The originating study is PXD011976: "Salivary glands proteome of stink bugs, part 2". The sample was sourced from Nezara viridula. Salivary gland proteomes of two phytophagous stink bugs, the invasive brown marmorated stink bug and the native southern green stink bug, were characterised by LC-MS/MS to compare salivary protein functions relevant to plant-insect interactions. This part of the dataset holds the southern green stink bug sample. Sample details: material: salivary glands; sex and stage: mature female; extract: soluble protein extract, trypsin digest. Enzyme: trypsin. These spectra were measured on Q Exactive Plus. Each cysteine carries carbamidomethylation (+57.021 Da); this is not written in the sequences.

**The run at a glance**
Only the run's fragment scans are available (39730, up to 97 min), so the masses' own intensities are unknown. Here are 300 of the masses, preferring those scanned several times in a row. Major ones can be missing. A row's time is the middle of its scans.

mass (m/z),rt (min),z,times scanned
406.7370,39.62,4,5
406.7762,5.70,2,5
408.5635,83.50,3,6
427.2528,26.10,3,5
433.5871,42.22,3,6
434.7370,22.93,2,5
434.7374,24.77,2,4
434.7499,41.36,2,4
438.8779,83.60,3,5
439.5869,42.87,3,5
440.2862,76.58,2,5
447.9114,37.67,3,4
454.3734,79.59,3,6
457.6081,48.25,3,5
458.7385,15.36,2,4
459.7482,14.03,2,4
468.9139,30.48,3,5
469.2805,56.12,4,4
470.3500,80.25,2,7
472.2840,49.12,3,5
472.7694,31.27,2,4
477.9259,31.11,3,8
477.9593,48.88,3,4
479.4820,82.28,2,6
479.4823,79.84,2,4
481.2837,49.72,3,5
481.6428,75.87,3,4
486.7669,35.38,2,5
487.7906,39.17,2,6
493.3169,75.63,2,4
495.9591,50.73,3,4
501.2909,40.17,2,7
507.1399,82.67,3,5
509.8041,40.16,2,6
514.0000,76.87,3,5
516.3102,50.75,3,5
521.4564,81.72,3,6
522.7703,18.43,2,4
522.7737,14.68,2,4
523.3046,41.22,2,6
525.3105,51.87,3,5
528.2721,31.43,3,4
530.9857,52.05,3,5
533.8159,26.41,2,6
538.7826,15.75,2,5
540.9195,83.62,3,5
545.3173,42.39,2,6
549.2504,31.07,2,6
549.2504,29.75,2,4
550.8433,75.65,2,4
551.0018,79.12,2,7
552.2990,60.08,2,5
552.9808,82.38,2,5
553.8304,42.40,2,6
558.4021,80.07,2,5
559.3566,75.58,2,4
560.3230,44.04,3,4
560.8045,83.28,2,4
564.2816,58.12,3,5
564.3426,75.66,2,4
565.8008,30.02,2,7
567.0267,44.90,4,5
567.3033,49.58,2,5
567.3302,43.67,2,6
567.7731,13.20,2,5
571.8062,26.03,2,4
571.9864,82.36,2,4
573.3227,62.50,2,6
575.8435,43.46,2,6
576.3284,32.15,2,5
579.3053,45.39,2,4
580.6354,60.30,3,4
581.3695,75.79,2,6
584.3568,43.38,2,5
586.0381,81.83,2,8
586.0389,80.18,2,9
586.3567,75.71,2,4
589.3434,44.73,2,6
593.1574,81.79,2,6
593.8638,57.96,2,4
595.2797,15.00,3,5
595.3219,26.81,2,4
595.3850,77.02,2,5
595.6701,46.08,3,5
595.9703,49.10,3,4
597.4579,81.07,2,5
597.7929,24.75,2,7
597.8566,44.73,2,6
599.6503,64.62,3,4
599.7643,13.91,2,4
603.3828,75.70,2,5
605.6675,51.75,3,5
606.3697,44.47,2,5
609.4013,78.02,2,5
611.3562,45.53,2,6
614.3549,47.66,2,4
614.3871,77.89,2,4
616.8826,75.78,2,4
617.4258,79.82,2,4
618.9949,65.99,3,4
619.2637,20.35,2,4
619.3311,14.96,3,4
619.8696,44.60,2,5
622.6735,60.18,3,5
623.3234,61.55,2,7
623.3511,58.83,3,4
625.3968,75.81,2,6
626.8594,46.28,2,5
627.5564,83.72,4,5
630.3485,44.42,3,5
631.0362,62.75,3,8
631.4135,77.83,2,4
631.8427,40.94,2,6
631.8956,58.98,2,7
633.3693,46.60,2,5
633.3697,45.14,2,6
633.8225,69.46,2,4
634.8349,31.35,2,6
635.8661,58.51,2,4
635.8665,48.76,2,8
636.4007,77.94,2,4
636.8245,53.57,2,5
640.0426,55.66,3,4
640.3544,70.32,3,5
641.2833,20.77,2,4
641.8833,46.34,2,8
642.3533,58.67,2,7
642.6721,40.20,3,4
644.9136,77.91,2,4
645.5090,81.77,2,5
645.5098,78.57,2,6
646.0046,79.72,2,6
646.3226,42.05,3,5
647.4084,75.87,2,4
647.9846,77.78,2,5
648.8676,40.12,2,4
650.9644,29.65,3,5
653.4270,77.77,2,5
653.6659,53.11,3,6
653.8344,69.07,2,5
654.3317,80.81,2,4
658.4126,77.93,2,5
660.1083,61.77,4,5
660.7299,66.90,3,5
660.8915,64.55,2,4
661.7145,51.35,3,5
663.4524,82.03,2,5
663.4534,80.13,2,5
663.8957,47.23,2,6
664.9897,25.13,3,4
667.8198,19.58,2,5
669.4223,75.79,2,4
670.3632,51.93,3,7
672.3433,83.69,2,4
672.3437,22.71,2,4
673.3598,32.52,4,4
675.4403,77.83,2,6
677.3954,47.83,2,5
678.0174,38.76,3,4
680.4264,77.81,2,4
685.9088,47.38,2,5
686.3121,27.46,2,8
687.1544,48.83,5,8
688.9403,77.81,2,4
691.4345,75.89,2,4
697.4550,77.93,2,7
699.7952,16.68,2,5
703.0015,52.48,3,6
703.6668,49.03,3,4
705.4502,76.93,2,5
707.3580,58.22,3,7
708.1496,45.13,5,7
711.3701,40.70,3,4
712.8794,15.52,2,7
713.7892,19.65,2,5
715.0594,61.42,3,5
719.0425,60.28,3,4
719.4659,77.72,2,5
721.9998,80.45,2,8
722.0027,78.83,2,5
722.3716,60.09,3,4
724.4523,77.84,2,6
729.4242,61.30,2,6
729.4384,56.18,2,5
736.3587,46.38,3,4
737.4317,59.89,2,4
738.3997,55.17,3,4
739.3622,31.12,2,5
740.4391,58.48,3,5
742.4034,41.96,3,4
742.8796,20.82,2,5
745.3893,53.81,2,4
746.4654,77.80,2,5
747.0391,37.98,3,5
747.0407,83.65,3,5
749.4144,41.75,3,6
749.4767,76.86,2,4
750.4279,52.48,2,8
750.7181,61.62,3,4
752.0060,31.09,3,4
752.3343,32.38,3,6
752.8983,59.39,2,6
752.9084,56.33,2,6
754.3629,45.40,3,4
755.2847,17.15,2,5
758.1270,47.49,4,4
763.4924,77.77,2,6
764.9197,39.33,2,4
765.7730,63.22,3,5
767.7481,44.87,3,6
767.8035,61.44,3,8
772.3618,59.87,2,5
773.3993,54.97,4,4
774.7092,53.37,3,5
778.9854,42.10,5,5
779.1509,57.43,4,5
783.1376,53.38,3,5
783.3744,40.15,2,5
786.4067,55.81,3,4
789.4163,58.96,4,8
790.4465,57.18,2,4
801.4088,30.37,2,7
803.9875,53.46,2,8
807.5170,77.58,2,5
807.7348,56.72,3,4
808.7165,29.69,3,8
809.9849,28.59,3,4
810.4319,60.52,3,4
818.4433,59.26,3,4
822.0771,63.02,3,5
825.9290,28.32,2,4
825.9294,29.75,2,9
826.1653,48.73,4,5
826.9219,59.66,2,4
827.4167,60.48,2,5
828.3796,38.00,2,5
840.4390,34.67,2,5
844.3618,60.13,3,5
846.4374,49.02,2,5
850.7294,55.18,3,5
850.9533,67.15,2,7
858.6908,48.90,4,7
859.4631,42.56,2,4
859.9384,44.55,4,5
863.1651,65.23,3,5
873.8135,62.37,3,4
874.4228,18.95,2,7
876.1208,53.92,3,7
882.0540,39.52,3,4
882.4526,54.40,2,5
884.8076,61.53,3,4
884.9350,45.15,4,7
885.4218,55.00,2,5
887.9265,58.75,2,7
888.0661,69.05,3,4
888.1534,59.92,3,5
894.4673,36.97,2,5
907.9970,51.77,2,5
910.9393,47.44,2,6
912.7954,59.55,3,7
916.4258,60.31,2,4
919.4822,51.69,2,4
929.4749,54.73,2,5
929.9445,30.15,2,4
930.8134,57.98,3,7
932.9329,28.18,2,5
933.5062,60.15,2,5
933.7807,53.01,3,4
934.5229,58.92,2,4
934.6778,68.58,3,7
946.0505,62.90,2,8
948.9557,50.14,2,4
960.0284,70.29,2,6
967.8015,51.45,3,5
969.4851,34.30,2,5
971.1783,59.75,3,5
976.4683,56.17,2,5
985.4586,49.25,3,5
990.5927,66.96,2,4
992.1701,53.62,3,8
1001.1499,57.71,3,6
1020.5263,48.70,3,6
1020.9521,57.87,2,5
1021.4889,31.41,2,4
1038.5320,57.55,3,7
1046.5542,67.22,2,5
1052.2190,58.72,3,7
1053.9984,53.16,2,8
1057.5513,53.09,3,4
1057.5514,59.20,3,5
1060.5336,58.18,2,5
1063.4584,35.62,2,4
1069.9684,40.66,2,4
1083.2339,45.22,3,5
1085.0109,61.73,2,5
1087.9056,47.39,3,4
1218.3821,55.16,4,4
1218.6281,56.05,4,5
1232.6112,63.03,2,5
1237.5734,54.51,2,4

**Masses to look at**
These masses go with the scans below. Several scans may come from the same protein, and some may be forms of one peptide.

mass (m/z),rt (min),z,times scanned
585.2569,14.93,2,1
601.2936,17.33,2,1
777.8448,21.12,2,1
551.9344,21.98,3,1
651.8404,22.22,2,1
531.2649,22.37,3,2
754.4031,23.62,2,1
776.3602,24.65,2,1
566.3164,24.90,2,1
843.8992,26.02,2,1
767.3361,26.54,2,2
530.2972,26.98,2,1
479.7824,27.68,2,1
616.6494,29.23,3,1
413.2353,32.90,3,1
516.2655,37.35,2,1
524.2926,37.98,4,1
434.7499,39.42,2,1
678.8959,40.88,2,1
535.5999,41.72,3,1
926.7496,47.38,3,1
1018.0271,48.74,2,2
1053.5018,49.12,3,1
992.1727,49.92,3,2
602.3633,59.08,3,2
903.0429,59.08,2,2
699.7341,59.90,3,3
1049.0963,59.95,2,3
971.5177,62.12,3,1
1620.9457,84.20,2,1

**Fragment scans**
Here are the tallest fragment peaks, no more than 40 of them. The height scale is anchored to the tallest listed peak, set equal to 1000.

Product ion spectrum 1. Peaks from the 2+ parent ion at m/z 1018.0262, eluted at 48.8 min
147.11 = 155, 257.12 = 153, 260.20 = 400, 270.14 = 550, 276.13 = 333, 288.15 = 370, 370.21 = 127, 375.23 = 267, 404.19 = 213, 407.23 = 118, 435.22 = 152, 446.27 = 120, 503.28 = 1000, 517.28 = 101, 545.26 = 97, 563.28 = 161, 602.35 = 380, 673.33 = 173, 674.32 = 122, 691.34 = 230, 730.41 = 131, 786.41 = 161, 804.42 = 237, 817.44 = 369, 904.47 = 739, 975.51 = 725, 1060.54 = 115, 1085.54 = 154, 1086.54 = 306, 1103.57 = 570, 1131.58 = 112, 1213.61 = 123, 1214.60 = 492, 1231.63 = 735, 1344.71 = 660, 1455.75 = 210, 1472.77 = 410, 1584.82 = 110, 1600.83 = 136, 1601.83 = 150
Plausible peptides: no peptide assigned

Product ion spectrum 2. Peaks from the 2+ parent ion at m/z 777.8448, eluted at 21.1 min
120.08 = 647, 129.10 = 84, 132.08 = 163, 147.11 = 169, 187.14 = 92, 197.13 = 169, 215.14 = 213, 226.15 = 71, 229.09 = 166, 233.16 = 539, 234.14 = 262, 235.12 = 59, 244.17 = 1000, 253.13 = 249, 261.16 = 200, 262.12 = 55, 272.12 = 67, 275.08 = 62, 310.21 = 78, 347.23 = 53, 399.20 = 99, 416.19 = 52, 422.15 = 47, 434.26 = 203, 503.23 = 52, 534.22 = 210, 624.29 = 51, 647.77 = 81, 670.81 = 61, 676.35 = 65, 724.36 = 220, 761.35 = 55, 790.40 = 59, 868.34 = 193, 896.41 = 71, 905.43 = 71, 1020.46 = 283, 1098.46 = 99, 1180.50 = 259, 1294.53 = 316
Plausible peptides: {"LFNCDDNNQSLSK": "almost certain, 99%"}
Source protein: Congested-like trachea protein (NEZAVI_LOCUS15560, A0A9P0HRZ6)
Peak annotations:
147.11 → y1
234.14 → y2
347.23 → y3
434.26 → y4
676.35 → y6
790.40 → y7
905.43 → y8
1020.46 → y9
1180.50 → y10
1294.53 → y11
647.77 → y11++
261.16 → b2
129.10 → y1-H2O
233.16 → a2
229.09 → NN internal
262.12 → FN internal
275.08 → NC internal
422.15 → FNC internal
120.08 → immonium F

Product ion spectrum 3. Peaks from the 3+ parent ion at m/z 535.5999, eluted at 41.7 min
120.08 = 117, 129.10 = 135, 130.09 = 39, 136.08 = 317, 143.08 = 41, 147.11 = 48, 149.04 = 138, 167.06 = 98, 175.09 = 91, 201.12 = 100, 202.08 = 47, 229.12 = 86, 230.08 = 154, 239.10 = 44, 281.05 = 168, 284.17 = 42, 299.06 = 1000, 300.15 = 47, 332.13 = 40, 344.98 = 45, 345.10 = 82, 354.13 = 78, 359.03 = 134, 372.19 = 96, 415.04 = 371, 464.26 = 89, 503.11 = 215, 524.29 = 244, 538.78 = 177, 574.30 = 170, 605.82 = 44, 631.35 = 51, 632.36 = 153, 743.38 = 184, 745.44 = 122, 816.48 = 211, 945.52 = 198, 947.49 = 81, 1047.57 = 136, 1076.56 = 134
Plausible peptides: {"NDDLAMEAIEDLKK": "almost certain, 99%"}
Source protein: Uncharacterized protein (NEZAVI_LOCUS5222, A0A9P0H4V5)
Peak annotations:
147.11 → y1
632.36 → y5
745.44 → y6
816.48 → y7
945.52 → y8
1076.56 → y9
538.78 → y9++
574.30 → y10++
230.08 → b2
345.10 → b3
129.10 → y1-H2O
130.09 → y1-NH3
464.26 → y8-H2O++
202.08 → a2
300.15 → DLA internal
332.13 → AME internal

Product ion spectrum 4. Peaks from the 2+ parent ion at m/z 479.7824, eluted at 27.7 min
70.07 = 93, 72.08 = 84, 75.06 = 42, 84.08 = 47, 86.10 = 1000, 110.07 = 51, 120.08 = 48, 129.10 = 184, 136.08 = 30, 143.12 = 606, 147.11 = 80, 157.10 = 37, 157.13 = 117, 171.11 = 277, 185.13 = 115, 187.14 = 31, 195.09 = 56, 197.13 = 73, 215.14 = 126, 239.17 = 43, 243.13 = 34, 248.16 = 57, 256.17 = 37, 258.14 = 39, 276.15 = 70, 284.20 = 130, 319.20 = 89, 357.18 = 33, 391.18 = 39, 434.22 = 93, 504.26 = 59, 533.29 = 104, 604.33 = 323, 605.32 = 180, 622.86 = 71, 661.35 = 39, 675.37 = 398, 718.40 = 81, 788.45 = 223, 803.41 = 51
Plausible peptides: {"GILAAVDATK": "almost certain, 99%"}
Source protein: Thioredoxin domain-containing protein (NEZAVI_LOCUS10887, A0A9P0HHR0)
Peak annotations:
147.11 → y1
248.16 → y2
319.20 → y3
434.22 → y4
533.29 → y5
604.33 → y6
675.37 → y7
788.45 → y8
171.11 → b2
284.20 → b3
129.10 → y1-H2O
258.14 → y5-H2O++
143.12 → a2
157.13 → LA-CO internal
185.13 → LA internal
256.17 → LAA internal
357.18 → AAVD internal
72.08 → immonium V
84.08 → immonium K-NH3
86.10 → immonium L/I

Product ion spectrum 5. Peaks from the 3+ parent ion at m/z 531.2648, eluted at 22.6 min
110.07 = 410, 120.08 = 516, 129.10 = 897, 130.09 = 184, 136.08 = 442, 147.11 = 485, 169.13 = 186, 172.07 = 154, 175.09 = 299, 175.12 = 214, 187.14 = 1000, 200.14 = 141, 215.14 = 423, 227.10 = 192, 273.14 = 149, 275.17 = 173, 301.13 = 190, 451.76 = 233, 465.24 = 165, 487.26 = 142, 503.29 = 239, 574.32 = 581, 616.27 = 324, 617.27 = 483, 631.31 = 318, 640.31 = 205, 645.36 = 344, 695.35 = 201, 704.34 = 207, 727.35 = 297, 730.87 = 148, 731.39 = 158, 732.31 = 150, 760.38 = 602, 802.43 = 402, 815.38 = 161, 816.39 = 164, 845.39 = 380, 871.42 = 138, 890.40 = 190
Plausible peptides: {"MAKPEFQDAAEQVK": "almost certain, 99%"}
Source protein: Thioredoxin domain-containing protein (NEZAVI_LOCUS10887, A0A9P0HHR0)
Peak annotations:
147.11 → y1
503.29 → y4
574.32 → y5
645.36 → y6
760.38 → y7
631.31 → y11++
695.35 → y12++
730.87 → y13++
704.34 → b6
129.10 → y1-H2O
130.09 → y1-NH3
871.42 → y8-NH3
175.09 → a2
120.08 → immonium F

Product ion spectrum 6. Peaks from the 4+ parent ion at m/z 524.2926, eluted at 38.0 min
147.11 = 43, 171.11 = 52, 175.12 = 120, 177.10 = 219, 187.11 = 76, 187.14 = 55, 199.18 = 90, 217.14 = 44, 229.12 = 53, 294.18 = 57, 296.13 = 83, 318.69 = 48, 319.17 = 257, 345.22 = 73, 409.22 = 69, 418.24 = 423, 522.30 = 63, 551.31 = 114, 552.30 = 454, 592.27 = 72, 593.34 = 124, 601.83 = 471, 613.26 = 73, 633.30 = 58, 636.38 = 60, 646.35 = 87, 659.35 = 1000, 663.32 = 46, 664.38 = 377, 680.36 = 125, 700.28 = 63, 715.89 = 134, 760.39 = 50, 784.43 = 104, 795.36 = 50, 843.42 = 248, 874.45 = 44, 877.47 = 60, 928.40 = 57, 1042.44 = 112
Plausible peptides: {"GTHILAAIDVYRPENVGIR": "almost certain, 99%"}
Source protein: Thioredoxin domain-containing protein (NEZAVI_LOCUS10887, A0A9P0HHR0)
Peak annotations:
175.12 → y1
345.22 → y3
784.43 → y7
552.30 → y9++
601.83 → y10++
659.35 → y11++
715.89 → y12++
296.13 → b3
409.22 → b4
522.30 → b5
593.34 → b6
664.38 → b7
760.39 → b14-NH3++
171.11 → GI internal
229.12 → ID internal

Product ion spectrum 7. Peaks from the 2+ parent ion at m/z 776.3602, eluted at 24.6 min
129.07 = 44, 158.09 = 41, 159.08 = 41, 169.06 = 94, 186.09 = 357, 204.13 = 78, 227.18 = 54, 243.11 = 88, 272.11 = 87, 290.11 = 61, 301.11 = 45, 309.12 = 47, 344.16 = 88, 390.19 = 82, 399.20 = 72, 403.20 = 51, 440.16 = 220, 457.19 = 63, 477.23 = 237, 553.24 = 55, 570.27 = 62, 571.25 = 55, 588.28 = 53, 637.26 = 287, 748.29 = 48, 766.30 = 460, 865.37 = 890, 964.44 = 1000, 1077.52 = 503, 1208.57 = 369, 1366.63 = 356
Plausible peptides: {"GQGTMLVVECSGEGK": "almost certain, 99%"}
Source protein: Thioredoxin domain-containing protein (NEZAVI_LOCUS10887, A0A9P0HHR0)
Peak annotations:
204.13 → y2
390.19 → y4
477.23 → y5
637.26 → y6
766.30 → y7
865.37 → y8
964.44 → y9
1077.52 → y10
1208.57 → y11
1366.63 → y13
186.09 → b2
243.11 → b3
344.16 → b4
588.28 → b6
748.29 → y7-H2O
169.06 → b2-NH3
457.19 → b5-H2O
570.27 → b6-H2O
571.25 → b6-NH3
158.09 → a2
159.08 → GT internal
272.11 → GTM-H2O internal
290.11 → GTM internal
403.20 → GTML internal

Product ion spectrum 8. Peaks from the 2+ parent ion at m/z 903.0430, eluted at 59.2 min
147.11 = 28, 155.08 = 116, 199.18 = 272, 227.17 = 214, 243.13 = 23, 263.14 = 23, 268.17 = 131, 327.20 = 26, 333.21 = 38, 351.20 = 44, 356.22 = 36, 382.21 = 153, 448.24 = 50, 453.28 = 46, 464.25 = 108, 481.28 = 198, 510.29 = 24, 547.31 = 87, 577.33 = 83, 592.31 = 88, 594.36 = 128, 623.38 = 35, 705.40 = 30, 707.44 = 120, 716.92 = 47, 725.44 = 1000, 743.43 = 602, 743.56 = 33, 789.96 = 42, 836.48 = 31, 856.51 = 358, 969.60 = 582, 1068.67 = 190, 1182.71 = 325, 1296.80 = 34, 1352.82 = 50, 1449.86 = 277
Plausible peptides: {"ILEPGLNVLLPVVDSVK": "almost certain, 99%"}
Source protein: Band 7 domain-containing protein (NEZAVI_LOCUS4402, A0A9P0EGY4)
Peak annotations:
147.11 → y1
333.21 → y3
448.24 → y4
547.31 → y5
743.43 → y7
856.51 → y8
969.60 → y9
1068.67 → y10
1182.71 → y11
1352.82 → y13
1449.86 → y14
725.44 → y14++
789.96 → y15++
227.17 → b2
356.22 → b3
510.29 → b5
623.38 → b6
836.48 → b8
716.92 → y14-NH3++
199.18 → a2
155.08 → PG internal
243.13 → LE internal
268.17 → PGL internal
327.20 → LNV internal
382.21 → PGLN internal
481.28 → PGLNV internal
594.36 → PGLNVL internal

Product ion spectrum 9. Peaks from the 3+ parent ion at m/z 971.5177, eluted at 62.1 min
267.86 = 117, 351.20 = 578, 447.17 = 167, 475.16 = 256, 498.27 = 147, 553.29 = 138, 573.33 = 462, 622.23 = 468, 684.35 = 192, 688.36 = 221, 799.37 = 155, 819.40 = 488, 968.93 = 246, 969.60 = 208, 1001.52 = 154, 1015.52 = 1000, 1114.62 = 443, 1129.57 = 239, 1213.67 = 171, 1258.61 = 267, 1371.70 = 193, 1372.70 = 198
Plausible peptides: {"LGKPEEYALLVQSIIENPVMN[Deamidated]GEVIR": "highly likely, 90%"}
Source protein: 3-hydroxyacyl-CoA dehydrogenase type-2 (NEZAVI_LOCUS10563, A0A9P0HGJ1)
Peak annotations:
573.33 → y5
688.36 → y6
819.40 → y7
1015.52 → y9
1129.57 → y10
1258.61 → y11
1371.70 → y12
1001.52 → b9
1114.62 → b10
1213.67 → b11
1372.70 → y12 iso1

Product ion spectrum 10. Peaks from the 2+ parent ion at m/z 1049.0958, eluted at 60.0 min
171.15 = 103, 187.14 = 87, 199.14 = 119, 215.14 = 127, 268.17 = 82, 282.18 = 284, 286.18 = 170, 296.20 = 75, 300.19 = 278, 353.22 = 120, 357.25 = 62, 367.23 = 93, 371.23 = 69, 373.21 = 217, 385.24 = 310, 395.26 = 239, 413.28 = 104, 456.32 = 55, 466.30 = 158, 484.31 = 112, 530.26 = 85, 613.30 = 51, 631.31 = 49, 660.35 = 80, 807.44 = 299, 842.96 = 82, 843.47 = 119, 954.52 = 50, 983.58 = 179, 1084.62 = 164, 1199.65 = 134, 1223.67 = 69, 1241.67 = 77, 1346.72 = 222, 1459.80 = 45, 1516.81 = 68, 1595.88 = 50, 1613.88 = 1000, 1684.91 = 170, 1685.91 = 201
Plausible peptides: {"VVTIAPGLFDTPLLSSLPEK": "almost certain, 99%"}
Source protein: 3-hydroxyacyl-CoA dehydrogenase type-2 (NEZAVI_LOCUS10563, A0A9P0HGJ1)
Peak annotations:
373.21 → y3
660.35 → y6
983.58 → y9
1084.62 → y10
1199.65 → y11
1346.72 → y12
1459.80 → y13
1516.81 → y14
1613.88 → y15
807.44 → y15++
1684.91 → y16
842.96 → y16++
199.14 → b2
300.19 → b3
413.28 → b4
484.31 → b5
1595.88 → y15-H2O
282.18 → b3-H2O
395.26 → b4-H2O
466.30 → b5-H2O
171.15 → a2
456.32 → a5
187.14 → TI-CO internal
215.14 → TI internal
268.17 → PGL internal
286.18 → TIA internal
385.24 → VTIA internal
530.26 → PGLFD internal
631.31 → PGLFDT internal
843.47 → y16++ iso1
1685.91 → y16 iso1

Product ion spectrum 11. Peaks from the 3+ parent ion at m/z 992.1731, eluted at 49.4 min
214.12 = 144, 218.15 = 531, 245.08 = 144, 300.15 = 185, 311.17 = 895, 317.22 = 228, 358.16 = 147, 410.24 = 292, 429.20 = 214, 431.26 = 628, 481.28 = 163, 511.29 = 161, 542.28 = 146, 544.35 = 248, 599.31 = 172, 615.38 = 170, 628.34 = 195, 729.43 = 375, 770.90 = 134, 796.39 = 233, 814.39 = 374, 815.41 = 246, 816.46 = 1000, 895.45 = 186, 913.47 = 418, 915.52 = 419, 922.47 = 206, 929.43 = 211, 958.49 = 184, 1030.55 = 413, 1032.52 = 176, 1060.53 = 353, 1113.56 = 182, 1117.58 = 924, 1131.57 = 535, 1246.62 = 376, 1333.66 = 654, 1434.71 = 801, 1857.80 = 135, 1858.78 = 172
Plausible peptides: {"LADELGSGAVFAPVNVTSESDVSNALNVAK": "almost certain, 99%"}
Source protein: 3-hydroxyacyl-CoA dehydrogenase type-2 (NEZAVI_LOCUS10563, A0A9P0HGJ1)
Peak annotations:
218.15 → y2
317.22 → y3
431.26 → y4
544.35 → y5
615.38 → y6
729.43 → y7
816.46 → y8
915.52 → y9
1030.55 → y10
1117.58 → y11
1246.62 → y12
1333.66 → y13
1434.71 → y14
922.47 → y18++
300.15 → b3
429.20 → b4
542.28 → b5
599.31 → b6
814.39 → b9
913.47 → b10
1060.53 → b11
1131.57 → b12
815.41 → y16-H2O++
796.39 → b9-H2O
895.45 → b10-H2O
1113.56 → b12-H2O
214.12 → VN internal
245.08 → DE internal
311.17 → PVN internal
358.16 → DEL internal
410.24 → PVNV internal
511.29 → PVNVT internal

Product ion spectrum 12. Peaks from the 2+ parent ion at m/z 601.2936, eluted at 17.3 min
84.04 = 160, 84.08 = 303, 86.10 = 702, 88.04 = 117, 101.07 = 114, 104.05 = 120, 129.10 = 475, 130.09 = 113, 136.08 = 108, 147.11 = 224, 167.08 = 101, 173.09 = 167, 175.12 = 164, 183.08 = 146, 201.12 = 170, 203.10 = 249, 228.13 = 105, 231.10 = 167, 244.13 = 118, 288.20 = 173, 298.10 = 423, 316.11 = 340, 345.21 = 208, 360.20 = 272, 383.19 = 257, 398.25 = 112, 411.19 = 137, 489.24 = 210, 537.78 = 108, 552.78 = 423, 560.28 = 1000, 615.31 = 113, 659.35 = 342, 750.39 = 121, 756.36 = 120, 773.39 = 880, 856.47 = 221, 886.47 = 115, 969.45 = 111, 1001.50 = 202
Plausible peptides: {"EADINVAEGQR": "almost certain, 99%"}
Source protein: Band 7 domain-containing protein (NEZAVI_LOCUS4402, A0A9P0EGY4)
Peak annotations:
175.12 → y1
360.20 → y3
489.24 → y4
560.28 → y5
659.35 → y6
773.39 → y7
886.47 → y8
1001.50 → y9
316.11 → b3
756.36 → y7-NH3
183.08 → b2-H2O
298.10 → b3-H2O
411.19 → b4-H2O
173.09 → a2
228.13 → IN internal
84.04 → immonium E-H2O
86.10 → immonium L/I
88.04 → immonium D
101.07 → immonium Q

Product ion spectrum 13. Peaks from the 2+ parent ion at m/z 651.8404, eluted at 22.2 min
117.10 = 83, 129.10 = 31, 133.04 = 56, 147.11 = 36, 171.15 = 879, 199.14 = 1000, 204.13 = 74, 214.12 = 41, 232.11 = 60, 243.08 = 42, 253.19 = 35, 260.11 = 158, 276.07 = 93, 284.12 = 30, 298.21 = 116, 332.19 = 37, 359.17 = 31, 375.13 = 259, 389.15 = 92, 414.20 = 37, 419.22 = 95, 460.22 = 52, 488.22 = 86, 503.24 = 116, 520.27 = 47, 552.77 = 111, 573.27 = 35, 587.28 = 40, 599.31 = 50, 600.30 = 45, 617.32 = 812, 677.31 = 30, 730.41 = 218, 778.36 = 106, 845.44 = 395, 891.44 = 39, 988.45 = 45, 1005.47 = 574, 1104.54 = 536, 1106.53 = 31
Plausible peptides: {"VVVCDLPTSQGK": "almost certain, 99%"}
Source protein: 3-hydroxyacyl-CoA dehydrogenase type-2 (NEZAVI_LOCUS10563, A0A9P0HGJ1)
Peak annotations:
147.11 → y1
204.13 → y2
332.19 → y3
419.22 → y4
520.27 → y5
617.32 → y6
730.41 → y7
845.44 → y8
1005.47 → y9
503.24 → y9++
1104.54 → y10
552.77 → y10++
199.14 → b2
298.21 → b3
573.27 → b5
129.10 → y1-H2O
599.31 → y6-H2O
600.30 → y6-NH3
988.45 → y9-NH3
171.15 → a2
232.11 → VC-CO internal
260.11 → VC internal
276.07 → CD internal
375.13 → VCD internal
389.15 → CDL internal
414.20 → PTSQ internal
488.22 → VCDL internal
133.04 → immonium C(cam)

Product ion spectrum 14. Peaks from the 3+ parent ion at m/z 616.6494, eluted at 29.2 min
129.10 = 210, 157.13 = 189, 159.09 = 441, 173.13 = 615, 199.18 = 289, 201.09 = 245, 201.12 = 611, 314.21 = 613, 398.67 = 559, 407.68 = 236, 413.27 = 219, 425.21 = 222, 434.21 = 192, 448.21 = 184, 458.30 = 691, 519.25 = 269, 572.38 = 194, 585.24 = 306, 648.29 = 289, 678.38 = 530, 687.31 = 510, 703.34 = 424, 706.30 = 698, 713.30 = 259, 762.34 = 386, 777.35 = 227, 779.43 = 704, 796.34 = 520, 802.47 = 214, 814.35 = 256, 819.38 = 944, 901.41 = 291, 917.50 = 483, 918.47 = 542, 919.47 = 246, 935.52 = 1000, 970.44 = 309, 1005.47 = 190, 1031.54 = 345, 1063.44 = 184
Plausible peptides: {"HSSLCQTVGVTGYPTIK": "almost certain, 99%"}
Source protein: Thioredoxin domain-containing protein (NEZAVI_LOCUS10887, A0A9P0HHR0)
Peak annotations:
458.30 → y4
678.38 → y6
779.43 → y7
935.52 → y9
425.21 → b4
585.24 → b5
713.30 → b6
814.35 → b7
407.68 → b7++
970.44 → b9
129.10 → y1-H2O
796.34 → b7-H2O
398.67 → b7-H2O++
448.21 → b8-H2O++
687.31 → b13-NH3++
173.13 → SL-CO internal
201.12 → SL internal
Likely co-fragmented peptide: THYDGIVDWNENTER (3+, m/z 616.94): y4 519.25, y5 648.29, y6 762.34, b8 901.41, y8 1063.44

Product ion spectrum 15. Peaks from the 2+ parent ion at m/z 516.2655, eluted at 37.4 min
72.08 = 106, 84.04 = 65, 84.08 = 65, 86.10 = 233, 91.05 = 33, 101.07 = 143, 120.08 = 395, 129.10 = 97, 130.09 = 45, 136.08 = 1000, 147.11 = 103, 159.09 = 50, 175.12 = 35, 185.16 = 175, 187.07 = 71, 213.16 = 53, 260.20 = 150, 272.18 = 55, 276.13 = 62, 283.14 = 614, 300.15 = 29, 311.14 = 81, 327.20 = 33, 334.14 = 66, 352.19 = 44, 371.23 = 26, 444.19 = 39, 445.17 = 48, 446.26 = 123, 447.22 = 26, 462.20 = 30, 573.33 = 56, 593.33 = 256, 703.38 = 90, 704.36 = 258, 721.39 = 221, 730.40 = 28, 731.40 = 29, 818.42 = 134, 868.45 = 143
Plausible peptides: {"YFQFGELK": "almost certain, 99%"}
Source protein: Thioredoxin domain-containing protein (NEZAVI_LOCUS10887, A0A9P0HHR0)
Peak annotations:
147.11 → y1
260.20 → y2
446.26 → y4
593.33 → y5
721.39 → y6
868.45 → y7
311.14 → b2
129.10 → y1-H2O
130.09 → y1-NH3
371.23 → y3-H2O
703.38 → y6-H2O
704.36 → y6-NH3
352.19 → y6-H2O++
283.14 → a2
187.07 → GE internal
276.13 → FQ internal
300.15 → GEL internal
334.14 → FGE internal
447.22 → FGEL internal
462.20 → QFGE internal
84.04 → immonium E-H2O
84.08 → immonium K-NH3
86.10 → immonium L/I
101.07 → immonium Q
120.08 → immonium F
136.08 → immonium Y

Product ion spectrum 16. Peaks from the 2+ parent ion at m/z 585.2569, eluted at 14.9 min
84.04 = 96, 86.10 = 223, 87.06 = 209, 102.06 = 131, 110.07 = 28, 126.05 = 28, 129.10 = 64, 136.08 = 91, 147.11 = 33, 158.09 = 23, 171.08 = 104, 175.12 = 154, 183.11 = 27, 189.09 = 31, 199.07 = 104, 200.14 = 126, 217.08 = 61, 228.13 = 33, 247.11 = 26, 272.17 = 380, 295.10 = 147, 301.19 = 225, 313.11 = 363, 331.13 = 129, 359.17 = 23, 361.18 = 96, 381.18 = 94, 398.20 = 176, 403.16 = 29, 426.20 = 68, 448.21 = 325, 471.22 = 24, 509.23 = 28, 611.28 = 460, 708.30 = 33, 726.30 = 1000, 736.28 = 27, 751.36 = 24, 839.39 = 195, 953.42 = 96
Plausible peptides: {"ESNIDYSGER": "almost certain, 99%"}
Source protein: Thioredoxin domain-containing protein (NEZAVI_LOCUS10887, A0A9P0HHR0)
Peak annotations:
175.12 → y1
361.18 → y3
448.21 → y4
611.28 → y5
726.30 → y6
839.39 → y7
953.42 → y8
217.08 → b2
331.13 → b3
158.09 → y1-NH3
708.30 → y6-H2O
199.07 → b2-H2O
313.11 → b3-H2O
426.20 → b4-H2O
102.06 → a1
189.09 → a2
200.14 → NI-CO internal
228.13 → NI internal
84.04 → immonium E-H2O
86.10 → immonium L/I
87.06 → immonium N
136.08 → immonium Y

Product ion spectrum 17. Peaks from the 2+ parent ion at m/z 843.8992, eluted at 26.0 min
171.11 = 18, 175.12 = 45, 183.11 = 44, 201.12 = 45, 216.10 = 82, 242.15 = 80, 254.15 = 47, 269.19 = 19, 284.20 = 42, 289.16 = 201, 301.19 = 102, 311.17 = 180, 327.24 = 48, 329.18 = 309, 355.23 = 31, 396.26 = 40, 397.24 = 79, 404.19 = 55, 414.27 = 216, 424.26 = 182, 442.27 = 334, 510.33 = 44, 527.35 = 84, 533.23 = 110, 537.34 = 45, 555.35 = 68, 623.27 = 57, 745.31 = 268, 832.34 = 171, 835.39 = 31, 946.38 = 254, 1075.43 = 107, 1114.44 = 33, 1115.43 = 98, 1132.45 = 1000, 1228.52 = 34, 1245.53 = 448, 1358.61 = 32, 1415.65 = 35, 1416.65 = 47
Plausible peptides: {"LSAGLIGENSPDEDGGR": "almost certain, 99%"}
Source protein: 3-hydroxyacyl-CoA dehydrogenase type-2 (NEZAVI_LOCUS10563, A0A9P0HGJ1)
Peak annotations:
175.12 → y1
289.16 → y3
404.19 → y4
533.23 → y5
745.31 → y7
832.34 → y8
946.38 → y9
1075.43 → y10
1132.45 → y11
1245.53 → y12
623.27 → y12++
1358.61 → y13
1415.65 → y14
201.12 → b2
329.18 → b4
442.27 → b5
555.35 → b6
1114.44 → y11-H2O
1115.43 → y11-NH3
183.11 → b2-H2O
254.15 → b3-H2O
311.17 → b4-H2O
424.26 → b5-H2O
537.34 → b6-H2O
301.19 → a4
414.27 → a5
527.35 → a6
171.11 → GL internal
216.10 → SAG internal
242.15 → AGL internal
284.20 → GLI internal
355.23 → AGLI internal
1416.65 → y14 iso1

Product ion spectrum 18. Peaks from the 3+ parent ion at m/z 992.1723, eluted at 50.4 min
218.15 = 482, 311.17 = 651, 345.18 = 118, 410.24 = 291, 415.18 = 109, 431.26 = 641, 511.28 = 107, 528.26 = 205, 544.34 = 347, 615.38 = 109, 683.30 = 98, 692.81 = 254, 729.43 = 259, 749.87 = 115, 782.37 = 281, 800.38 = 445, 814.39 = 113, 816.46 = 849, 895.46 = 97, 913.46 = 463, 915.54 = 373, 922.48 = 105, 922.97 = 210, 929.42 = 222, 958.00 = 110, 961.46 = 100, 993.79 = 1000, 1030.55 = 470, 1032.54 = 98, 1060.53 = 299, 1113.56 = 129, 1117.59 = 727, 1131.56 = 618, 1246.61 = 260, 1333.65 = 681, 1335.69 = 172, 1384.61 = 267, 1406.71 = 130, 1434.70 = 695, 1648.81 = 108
Same precursor as scan 11. The peaks in common include that scan's y8, y9, y10, y11, y12, y13, y14 and y18++.
Plausible peptides: {"LADELGSGAVFAPVNVTSESDVSNALNVAK": "almost certain, 99%"}
Source protein: 3-hydroxyacyl-CoA dehydrogenase type-2 (NEZAVI_LOCUS10563, A0A9P0HGJ1)
Peak annotations:
218.15 → y2
431.26 → y4
544.34 → y5
615.38 → y6
729.43 → y7
816.46 → y8
915.54 → y9
1030.55 → y10
1117.59 → y11
1246.61 → y12
1333.65 → y13
1434.70 → y14
922.48 → y18++
958.00 → y19++
814.39 → b9
913.46 → b10
1060.53 → b11
1131.56 → b12
895.46 → b10-H2O
1113.56 → b12-H2O
1032.54 → a11
311.17 → PVN internal
410.24 → PVNV internal
415.18 → DELG internal
511.28 → PVNVT internal
922.97 → y18++ iso1

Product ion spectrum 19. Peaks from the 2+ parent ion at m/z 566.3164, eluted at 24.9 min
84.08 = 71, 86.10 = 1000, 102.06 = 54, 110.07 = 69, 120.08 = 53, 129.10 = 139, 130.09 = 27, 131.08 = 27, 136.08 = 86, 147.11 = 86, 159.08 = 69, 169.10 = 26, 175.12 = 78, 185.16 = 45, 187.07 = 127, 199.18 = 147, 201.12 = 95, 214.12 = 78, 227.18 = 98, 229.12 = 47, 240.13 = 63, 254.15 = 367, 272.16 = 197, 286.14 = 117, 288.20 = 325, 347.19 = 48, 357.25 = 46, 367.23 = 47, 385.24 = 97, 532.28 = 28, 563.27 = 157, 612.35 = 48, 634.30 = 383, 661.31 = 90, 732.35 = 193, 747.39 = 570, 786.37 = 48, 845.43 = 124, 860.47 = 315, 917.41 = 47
Plausible peptides: {"ASIILASEAEK": "almost certain, 99%"}
Source protein: Band 7 domain-containing protein (NEZAVI_LOCUS4402, A0A9P0EGY4)
Peak annotations:
147.11 → y1
347.19 → y3
563.27 → y5
634.30 → y6
747.39 → y7
860.47 → y8
159.08 → b2
272.16 → b3
385.24 → b4
129.10 → y1-H2O
130.09 → y1-NH3
254.15 → b3-H2O
367.23 → b4-H2O
131.08 → a2
357.25 → a4
199.18 → II-CO internal
201.12 → SI internal
227.18 → II internal
84.08 → immonium K-NH3
86.10 → immonium L/I
102.06 → immonium E

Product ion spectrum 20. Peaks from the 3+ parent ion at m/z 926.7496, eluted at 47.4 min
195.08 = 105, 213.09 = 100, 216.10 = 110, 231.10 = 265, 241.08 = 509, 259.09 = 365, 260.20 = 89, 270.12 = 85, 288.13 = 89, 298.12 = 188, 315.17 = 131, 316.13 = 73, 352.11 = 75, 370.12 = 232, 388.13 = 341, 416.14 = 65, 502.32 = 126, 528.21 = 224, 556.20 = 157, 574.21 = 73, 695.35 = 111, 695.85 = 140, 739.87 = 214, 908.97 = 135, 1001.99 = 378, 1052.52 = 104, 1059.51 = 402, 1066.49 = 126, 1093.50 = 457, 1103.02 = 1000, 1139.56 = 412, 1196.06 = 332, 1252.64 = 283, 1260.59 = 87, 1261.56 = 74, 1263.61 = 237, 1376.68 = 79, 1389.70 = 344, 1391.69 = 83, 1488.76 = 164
Plausible peptides: {"EEEWSDGENDVVHLSSSNFDELIK": "almost certain, 99%"}
Source protein: Thioredoxin domain-containing protein (NEZAVI_LOCUS10887, A0A9P0HHR0)
Peak annotations:
260.20 → y2
502.32 → y4
1052.52 → y9
1139.56 → y10
1252.64 → y11
1389.70 → y12
695.35 → y12++
1488.76 → y13
908.97 → y16++
1001.99 → y18++
1059.51 → y19++
1103.02 → y20++
1196.06 → y21++
1260.59 → y22++
259.09 → b2
388.13 → b3
574.21 → b4
241.08 → b2-H2O
370.12 → b3-H2O
556.20 → b4-H2O
231.10 → a2
288.13 → EW-CO internal
298.12 → EW-H2O internal
316.13 → EW internal
416.14 → DGEN internal
695.85 → y12++ iso1
Likely co-fragmented peptide: SQVYIGLPGCLQEFDK (2+, m/z 927.46): b2 216.10, b3 315.17, y9 1093.50, y11 1263.61, y12 1376.68

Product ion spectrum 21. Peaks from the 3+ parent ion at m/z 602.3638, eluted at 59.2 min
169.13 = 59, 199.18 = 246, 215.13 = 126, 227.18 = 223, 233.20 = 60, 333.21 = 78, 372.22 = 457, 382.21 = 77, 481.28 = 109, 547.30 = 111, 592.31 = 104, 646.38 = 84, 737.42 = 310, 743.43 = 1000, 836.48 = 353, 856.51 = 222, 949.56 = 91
Same neutral mass as scan 8, in a different charge state and at about the same time. Shared peaks include scan 8's b2, b8, y3, y5, y7 and y8.
Plausible peptides: {"ILEPGLNVLLPVVDSVK": "almost certain, 99%"}
Source protein: Band 7 domain-containing protein (NEZAVI_LOCUS4402, A0A9P0EGY4)
Peak annotations:
333.21 → y3
547.30 → y5
646.38 → y6
743.43 → y7
372.22 → y7++
856.51 → y8
227.18 → b2
737.42 → b7
836.48 → b8
949.56 → b9
199.18 → a2
382.21 → PGLN internal
481.28 → PGLNV internal

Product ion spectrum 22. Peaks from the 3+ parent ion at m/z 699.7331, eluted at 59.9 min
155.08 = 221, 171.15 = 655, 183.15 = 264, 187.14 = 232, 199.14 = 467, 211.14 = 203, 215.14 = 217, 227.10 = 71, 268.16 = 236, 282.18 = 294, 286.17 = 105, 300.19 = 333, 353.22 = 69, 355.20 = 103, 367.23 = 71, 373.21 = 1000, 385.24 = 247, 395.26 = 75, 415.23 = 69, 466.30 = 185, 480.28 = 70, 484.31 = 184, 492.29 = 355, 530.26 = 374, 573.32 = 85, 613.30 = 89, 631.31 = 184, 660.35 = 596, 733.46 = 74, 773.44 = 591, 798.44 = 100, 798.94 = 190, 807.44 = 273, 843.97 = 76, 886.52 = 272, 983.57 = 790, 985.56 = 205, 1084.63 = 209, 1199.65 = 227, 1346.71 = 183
The same neutral mass as scan 10, in a different charge state and at about the same time. Recurring here: that scan's b5, y3, y6, y9, y10, y11, y12 and y15++.
Plausible peptides: {"VVTIAPGLFDTPLLSSLPEK": "almost certain, 99%"}
Source protein: 3-hydroxyacyl-CoA dehydrogenase type-2 (NEZAVI_LOCUS10563, A0A9P0HGJ1)
Peak annotations:
373.21 → y3
573.32 → y5
660.35 → y6
773.44 → y7
886.52 → y8
983.57 → y9
492.29 → y9++
1084.63 → y10
1199.65 → y11
1346.71 → y12
807.44 → y15++
199.14 → b2
300.19 → b3
484.31 → b5
355.20 → y3-H2O
798.44 → y15-H2O++
798.94 → y15-NH3++
282.18 → b3-H2O
395.26 → b4-H2O
466.30 → b5-H2O
733.46 → b8-H2O
171.15 → a2
155.08 → PG internal
183.15 → PL-CO internal
187.14 → TI-CO internal
211.14 → PL internal
215.14 → TI internal
227.10 → PE internal
268.16 → PGL internal
286.17 → TIA internal
385.24 → VTIA internal
415.23 → PGLF internal
530.26 → PGLFD internal
631.31 → PGLFDT internal

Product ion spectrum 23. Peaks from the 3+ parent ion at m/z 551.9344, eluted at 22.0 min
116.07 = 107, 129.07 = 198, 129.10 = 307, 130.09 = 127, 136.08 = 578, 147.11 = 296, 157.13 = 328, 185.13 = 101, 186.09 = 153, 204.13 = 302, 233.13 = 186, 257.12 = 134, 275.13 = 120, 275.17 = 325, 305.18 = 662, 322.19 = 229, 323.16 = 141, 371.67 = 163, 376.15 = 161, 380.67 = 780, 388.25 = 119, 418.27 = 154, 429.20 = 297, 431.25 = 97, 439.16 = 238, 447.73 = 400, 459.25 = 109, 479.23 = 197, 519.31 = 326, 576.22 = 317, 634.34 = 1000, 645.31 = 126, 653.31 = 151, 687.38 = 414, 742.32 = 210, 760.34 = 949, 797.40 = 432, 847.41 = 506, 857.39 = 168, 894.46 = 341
Plausible peptides: {"ALHHADDPYDTITGK": "almost certain, 99%"}
Source protein: Nucleoside phosphorylase domain-containing protein (NEZAVI_LOCUS14567, A0A9P0HR09)
Peak annotations:
147.11 → y1
204.13 → y2
305.18 → y3
418.27 → y4
519.31 → y5
634.34 → y6
797.40 → y7
894.46 → y8
447.73 → y8++
185.13 → b2
322.19 → b3
459.25 → b4
645.31 → b6
323.16 → b6++
760.34 → b7
380.67 → b7++
857.39 → b8
429.20 → b8++
129.10 → y1-H2O
130.09 → y1-NH3
742.32 → b7-H2O
371.67 → b7-H2O++
157.13 → a2
431.25 → a4
275.13 → HH internal
376.15 → DPY internal
439.16 → HADD internal
136.08 → immonium Y

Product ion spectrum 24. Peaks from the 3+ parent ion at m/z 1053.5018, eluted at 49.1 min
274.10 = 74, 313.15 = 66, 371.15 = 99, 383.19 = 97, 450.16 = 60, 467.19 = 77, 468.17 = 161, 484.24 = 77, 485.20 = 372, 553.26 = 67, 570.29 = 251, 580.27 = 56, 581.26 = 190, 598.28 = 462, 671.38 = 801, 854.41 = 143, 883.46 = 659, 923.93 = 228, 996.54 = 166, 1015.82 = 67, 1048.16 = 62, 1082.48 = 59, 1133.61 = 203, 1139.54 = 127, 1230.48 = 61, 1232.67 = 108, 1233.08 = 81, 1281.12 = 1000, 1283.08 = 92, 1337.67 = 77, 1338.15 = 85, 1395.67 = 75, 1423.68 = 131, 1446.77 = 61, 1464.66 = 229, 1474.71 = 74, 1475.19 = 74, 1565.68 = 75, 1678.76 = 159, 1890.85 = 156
Plausible peptides: {"NPTGDIPWEEDEETVDVVHLPDPASLQR": "highly likely, 90%"}
Source protein: Thioredoxin domain-containing protein (NEZAVI_LOCUS10887, A0A9P0HHR0)
Peak annotations:
671.38 → y6
883.46 → y8
996.54 → y9
1133.61 → y10
1232.67 → y11
1446.77 → y13
1139.54 → y20++
1281.12 → y22++
1337.67 → y23++
1423.68 → y25++
313.15 → b3
485.20 → b5
598.28 → b6
467.19 → b5-H2O
468.17 → b5-NH3
580.27 → b6-H2O
581.26 → b6-NH3
570.29 → a6
274.10 → TGD internal
371.15 → PTGD internal
383.19 → GDIP internal
484.24 → PTGDI internal

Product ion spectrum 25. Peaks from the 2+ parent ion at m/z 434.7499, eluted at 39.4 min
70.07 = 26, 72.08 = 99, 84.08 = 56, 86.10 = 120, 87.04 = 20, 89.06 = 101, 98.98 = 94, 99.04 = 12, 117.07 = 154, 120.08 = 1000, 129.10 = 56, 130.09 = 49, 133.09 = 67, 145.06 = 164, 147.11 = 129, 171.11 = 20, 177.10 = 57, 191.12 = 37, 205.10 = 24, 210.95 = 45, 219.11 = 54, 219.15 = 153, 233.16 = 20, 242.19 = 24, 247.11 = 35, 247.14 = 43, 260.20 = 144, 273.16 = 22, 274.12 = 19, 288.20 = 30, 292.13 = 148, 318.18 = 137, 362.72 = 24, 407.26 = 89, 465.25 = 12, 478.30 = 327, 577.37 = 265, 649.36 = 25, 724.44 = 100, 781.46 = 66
Plausible peptides: {"SGFVAFLK": "almost certain, 99%"}
Source protein: Thioredoxin domain-containing protein (NEZAVI_LOCUS10887, A0A9P0HHR0)
Peak annotations:
147.11 → y1
260.20 → y2
407.26 → y3
478.30 → y4
577.37 → y5
724.44 → y6
362.72 → y6++
781.46 → y7
145.06 → b2
292.13 → b3
129.10 → y1-H2O
130.09 → y1-NH3
242.19 → y2-H2O
274.12 → b3-H2O
117.07 → a2
171.11 → VA internal
177.10 → GF-CO internal
191.12 → AF-CO internal
205.10 → GF internal
219.11 → AF internal
219.15 → FV-CO internal
247.14 → FV internal
318.18 → FVA internal
465.25 → FVAF internal
72.08 → immonium V
84.08 → immonium K-NH3
86.10 → immonium L/I
120.08 → immonium F

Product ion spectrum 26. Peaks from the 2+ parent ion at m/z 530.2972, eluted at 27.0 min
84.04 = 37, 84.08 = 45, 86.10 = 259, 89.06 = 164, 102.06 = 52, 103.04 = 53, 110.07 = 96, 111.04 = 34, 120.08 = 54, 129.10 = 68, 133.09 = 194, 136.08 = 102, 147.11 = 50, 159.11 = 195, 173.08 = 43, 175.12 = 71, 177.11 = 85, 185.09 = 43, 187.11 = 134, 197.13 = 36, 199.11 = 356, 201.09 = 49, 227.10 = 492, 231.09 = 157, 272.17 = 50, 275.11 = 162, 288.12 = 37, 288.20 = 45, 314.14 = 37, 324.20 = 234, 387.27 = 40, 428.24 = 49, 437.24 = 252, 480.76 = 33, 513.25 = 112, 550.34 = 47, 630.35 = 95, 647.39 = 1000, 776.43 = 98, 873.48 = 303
Plausible peptides: {"VSPEPYVLR": "almost certain, 99%"}
Source protein: Thioredoxin domain-containing protein (NEZAVI_LOCUS10887, A0A9P0HHR0)
Peak annotations:
175.12 → y1
288.20 → y2
387.27 → y3
550.34 → y4
647.39 → y5
324.20 → y5++
776.43 → y6
873.48 → y7
437.24 → y7++
480.76 → y8++
187.11 → b2
428.24 → y7-H2O++
159.11 → a2
185.09 → SP internal
199.11 → PE-CO internal
227.10 → PE internal
314.14 → SPE internal
84.04 → immonium E-H2O
86.10 → immonium L/I
102.06 → immonium E
136.08 → immonium Y

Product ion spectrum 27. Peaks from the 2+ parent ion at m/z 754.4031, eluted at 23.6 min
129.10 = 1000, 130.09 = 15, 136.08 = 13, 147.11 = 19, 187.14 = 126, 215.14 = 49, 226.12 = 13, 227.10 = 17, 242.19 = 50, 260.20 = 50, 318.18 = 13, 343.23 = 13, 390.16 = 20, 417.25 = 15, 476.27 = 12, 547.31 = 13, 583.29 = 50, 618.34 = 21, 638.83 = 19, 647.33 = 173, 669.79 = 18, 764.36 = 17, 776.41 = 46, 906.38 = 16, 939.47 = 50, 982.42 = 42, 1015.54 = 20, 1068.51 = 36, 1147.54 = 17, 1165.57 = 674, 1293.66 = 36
Plausible peptides: {"TLKPEYSAAASELK": "almost certain, 99%"}
Source protein: Thioredoxin domain-containing protein (NEZAVI_LOCUS10887, A0A9P0HHR0)
Peak annotations:
147.11 → y1
260.20 → y2
476.27 → y4
547.31 → y5
618.34 → y6
776.41 → y8
939.47 → y9
1068.51 → y10
1165.57 → y11
583.29 → y11++
1293.66 → y12
647.33 → y12++
215.14 → b2
343.23 → b3
129.10 → y1-H2O
130.09 → y1-NH3
242.19 → y2-H2O
187.14 → a2
227.10 → PE internal
390.16 → PEY internal
136.08 → immonium Y

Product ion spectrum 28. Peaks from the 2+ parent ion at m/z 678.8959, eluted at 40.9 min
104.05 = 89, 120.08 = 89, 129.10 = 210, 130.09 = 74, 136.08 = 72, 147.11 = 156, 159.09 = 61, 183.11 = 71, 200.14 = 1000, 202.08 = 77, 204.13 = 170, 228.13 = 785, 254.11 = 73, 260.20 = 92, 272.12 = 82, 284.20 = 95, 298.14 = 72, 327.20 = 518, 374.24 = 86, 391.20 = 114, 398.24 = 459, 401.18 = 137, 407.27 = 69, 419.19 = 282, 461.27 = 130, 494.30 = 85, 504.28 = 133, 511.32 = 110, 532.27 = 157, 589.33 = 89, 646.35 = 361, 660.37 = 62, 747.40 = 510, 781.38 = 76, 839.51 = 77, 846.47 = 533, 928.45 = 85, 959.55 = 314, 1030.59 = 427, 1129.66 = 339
Plausible peptides: {"NIVAIVTGGASGLGK": "almost certain, 99%"}
Source protein: 3-hydroxyacyl-CoA dehydrogenase type-2 (NEZAVI_LOCUS10563, A0A9P0HGJ1)
Peak annotations:
147.11 → y1
204.13 → y2
374.24 → y4
461.27 → y5
589.33 → y7
646.35 → y8
747.40 → y9
846.47 → y10
959.55 → y11
1030.59 → y12
1129.66 → y13
228.13 → b2
327.20 → b3
398.24 → b4
511.32 → b5
129.10 → y1-H2O
130.09 → y1-NH3
494.30 → b5-NH3
200.14 → a2
284.20 → IVA internal

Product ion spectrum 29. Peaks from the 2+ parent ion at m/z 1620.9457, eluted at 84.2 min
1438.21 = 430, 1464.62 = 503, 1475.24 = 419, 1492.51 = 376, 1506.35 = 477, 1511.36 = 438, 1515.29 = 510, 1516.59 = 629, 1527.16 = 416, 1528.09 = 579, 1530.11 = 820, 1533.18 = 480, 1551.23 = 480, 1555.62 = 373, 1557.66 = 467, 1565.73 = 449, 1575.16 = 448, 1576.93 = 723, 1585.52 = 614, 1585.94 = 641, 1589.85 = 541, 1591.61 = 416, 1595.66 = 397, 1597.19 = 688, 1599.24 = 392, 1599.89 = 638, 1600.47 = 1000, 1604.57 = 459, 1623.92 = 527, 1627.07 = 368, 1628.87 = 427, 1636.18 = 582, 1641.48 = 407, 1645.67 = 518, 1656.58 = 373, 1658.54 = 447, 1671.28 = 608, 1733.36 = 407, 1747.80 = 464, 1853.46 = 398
Plausible peptides: unidentified

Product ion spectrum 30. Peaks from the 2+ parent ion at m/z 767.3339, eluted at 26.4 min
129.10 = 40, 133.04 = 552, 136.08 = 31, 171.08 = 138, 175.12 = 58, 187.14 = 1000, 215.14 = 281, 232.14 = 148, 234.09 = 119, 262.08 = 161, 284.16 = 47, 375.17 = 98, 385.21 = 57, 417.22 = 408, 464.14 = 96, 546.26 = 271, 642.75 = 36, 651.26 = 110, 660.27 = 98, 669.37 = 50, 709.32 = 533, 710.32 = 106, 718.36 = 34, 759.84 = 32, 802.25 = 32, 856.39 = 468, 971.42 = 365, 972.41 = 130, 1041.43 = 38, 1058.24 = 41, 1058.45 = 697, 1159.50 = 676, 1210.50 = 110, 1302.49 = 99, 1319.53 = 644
Plausible peptides: {"TLCTSDFYEGQGR": "almost certain, 99%"}
Source protein: Nucleoside phosphorylase domain-containing protein (NEZAVI_LOCUS14567, A0A9P0HR09)
Peak annotations:
175.12 → y1
232.14 → y2
417.22 → y4
546.26 → y5
709.32 → y6
856.39 → y7
971.42 → y8
1058.45 → y9
1159.50 → y10
1319.53 → y11
660.27 → y11++
215.14 → b2
375.17 → b3
1041.43 → y9-NH3
1302.49 → y11-NH3
651.26 → y11-H2O++
187.14 → a2
234.09 → CT-CO internal
262.08 → CT internal
464.14 → CTSD internal
133.04 → immonium C(cam)
136.08 → immonium Y

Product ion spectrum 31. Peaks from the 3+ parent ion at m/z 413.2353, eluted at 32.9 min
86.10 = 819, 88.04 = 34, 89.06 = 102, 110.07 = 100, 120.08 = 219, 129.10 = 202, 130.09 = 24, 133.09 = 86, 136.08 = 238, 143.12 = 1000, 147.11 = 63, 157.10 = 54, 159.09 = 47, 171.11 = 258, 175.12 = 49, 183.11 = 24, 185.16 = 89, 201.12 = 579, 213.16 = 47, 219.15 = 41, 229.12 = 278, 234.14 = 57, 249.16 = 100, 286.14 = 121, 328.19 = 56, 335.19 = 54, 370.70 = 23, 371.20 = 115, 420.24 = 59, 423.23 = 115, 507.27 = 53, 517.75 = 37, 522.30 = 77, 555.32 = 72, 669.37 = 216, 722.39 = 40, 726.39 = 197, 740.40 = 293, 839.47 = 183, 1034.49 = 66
Plausible peptides: {"GLDIVANALHSK": "almost certain, 99%"}
Source protein: Band 7 domain-containing protein (NEZAVI_LOCUS4402, A0A9P0EGY4)
Peak annotations:
147.11 → y1
234.14 → y2
371.20 → y3
555.32 → y5
669.37 → y6
335.19 → y6++
740.40 → y7
370.70 → y7++
839.47 → y8
420.24 → y8++
171.11 → b2
286.14 → b3
129.10 → y1-H2O
130.09 → y1-NH3
722.39 → y7-H2O
143.12 → a2
185.16 → IV-CO internal
201.12 → LD-CO internal
213.16 → IV internal
229.12 → LD internal
328.19 → DIV internal
86.10 → immonium L/I
88.04 → immonium D
110.07 → immonium H

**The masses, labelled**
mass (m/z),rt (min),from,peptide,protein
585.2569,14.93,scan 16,ESNIDYSGER,Thioredoxin domain-containing protein (A0A9P0HHR0)
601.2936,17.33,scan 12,EADINVAEGQR,Band 7 domain-containing protein (A0A9P0EGY4)
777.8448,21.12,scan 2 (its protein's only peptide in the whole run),LFNCDDNNQSLSK,Congested-like trachea protein (A0A9P0HRZ6) (rests on one peptide)
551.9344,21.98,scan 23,ALHHADDPYDTITGK,Nucleoside phosphorylase domain-containing protein (A0A9P0HR09)
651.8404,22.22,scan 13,VVVCDLPTSQGK,3-hydroxyacyl-CoA dehydrogenase type-2 (A0A9P0HGJ1)
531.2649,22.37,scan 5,MAKPEFQDAAEQVK,Thioredoxin domain-containing protein (A0A9P0HHR0)
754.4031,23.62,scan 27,TLKPEYSAAASELK,Thioredoxin domain-containing protein (A0A9P0HHR0)
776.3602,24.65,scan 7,GQGTMLVVECSGEGK,Thioredoxin domain-containing protein (A0A9P0HHR0)
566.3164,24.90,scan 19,ASIILASEAEK,Band 7 domain-containing protein (A0A9P0EGY4)
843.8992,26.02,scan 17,LSAGLIGENSPDEDGGR,3-hydroxyacyl-CoA dehydrogenase type-2 (A0A9P0HGJ1)
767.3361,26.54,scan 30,TLCTSDFYEGQGR,Nucleoside phosphorylase domain-containing protein (A0A9P0HR09)
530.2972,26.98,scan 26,VSPEPYVLR,Thioredoxin domain-containing protein (A0A9P0HHR0)
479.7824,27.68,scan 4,GILAAVDATK,Thioredoxin domain-containing protein (A0A9P0HHR0)
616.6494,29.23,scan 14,HSSLCQTVGVTGYPTIK,Thioredoxin domain-containing protein (A0A9P0HHR0)
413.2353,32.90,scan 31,GLDIVANALHSK,Band 7 domain-containing protein (A0A9P0EGY4)
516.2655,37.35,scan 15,YFQFGELK,Thioredoxin domain-containing protein (A0A9P0HHR0)
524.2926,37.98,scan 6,GTHILAAIDVYRPENVGIR,Thioredoxin domain-containing protein (A0A9P0HHR0)
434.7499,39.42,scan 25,SGFVAFLK,Thioredoxin domain-containing protein (A0A9P0HHR0)
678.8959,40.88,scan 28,NIVAIVTGGASGLGK,3-hydroxyacyl-CoA dehydrogenase type-2 (A0A9P0HGJ1)
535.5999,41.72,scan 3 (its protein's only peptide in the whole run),NDDLAMEAIEDLKK,Uncharacterized protein (A0A9P0H4V5) (rests on one peptide)
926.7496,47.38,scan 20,EEEWSDGENDVVHLSSSNFDELIK,Thioredoxin domain-containing protein (A0A9P0HHR0)
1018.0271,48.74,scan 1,unlabelled,-
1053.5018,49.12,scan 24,NPTGDIPWEEDEETVDVVHLPDPASLQR,Thioredoxin domain-containing protein (A0A9P0HHR0)
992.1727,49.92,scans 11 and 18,LADELGSGAVFAPVNVTSESDVSNALNVAK,3-hydroxyacyl-CoA dehydrogenase type-2 (A0A9P0HGJ1)
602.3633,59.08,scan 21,ILEPGLNVLLPVVDSVK,Band 7 domain-containing protein (A0A9P0EGY4)
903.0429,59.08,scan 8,ILEPGLNVLLPVVDSVK,Band 7 domain-containing protein (A0A9P0EGY4)
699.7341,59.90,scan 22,VVTIAPGLFDTPLLSSLPEK,3-hydroxyacyl-CoA dehydrogenase type-2 (A0A9P0HGJ1)
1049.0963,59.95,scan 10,VVTIAPGLFDTPLLSSLPEK,3-hydroxyacyl-CoA dehydrogenase type-2 (A0A9P0HGJ1)
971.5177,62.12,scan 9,LGKPEEYALLVQSIIENPVMN[Deamidated]GEVIR,3-hydroxyacyl-CoA dehydrogenase type-2 (A0A9P0HGJ1)
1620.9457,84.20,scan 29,unlabelled,-

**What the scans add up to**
- Scans 4, 5, 6, 7, 14, 15, 16, 20, 24, 25, 26 and 27: 12 peptides of Thioredoxin domain-containing protein (NEZAVI_LOCUS10887, A0A9P0HHR0). These scans cover residues 75-89, 97-105, 131-158, 181-213, 261-284, 322-331, 349-356, 427-440, 455-471, 479-488 and 491-498 of its 514 residues.
- Scans 8, 12, 19, 21 and 31: 4 peptides of Band 7 domain-containing protein (NEZAVI_LOCUS4402, A0A9P0EGY4). These scans cover residues 61-77, 215-236 and 260-271 of its 359 residues.
- Scans 9, 10, 11, 13, 17, 18, 22 and 28: 6 peptides of 3-hydroxyacyl-CoA dehydrogenase type-2 (NEZAVI_LOCUS10563, A0A9P0HGJ1). These scans cover residues 4-18, 31-42, 44-73, 125-141, 187-206 and 221-246 of its 255 residues.
- Scans 23 and 30: 2 peptides of Nucleoside phosphorylase domain-containing protein (NEZAVI_LOCUS14567, A0A9P0HR09). These scans cover residues 209-236 of its 357 residues.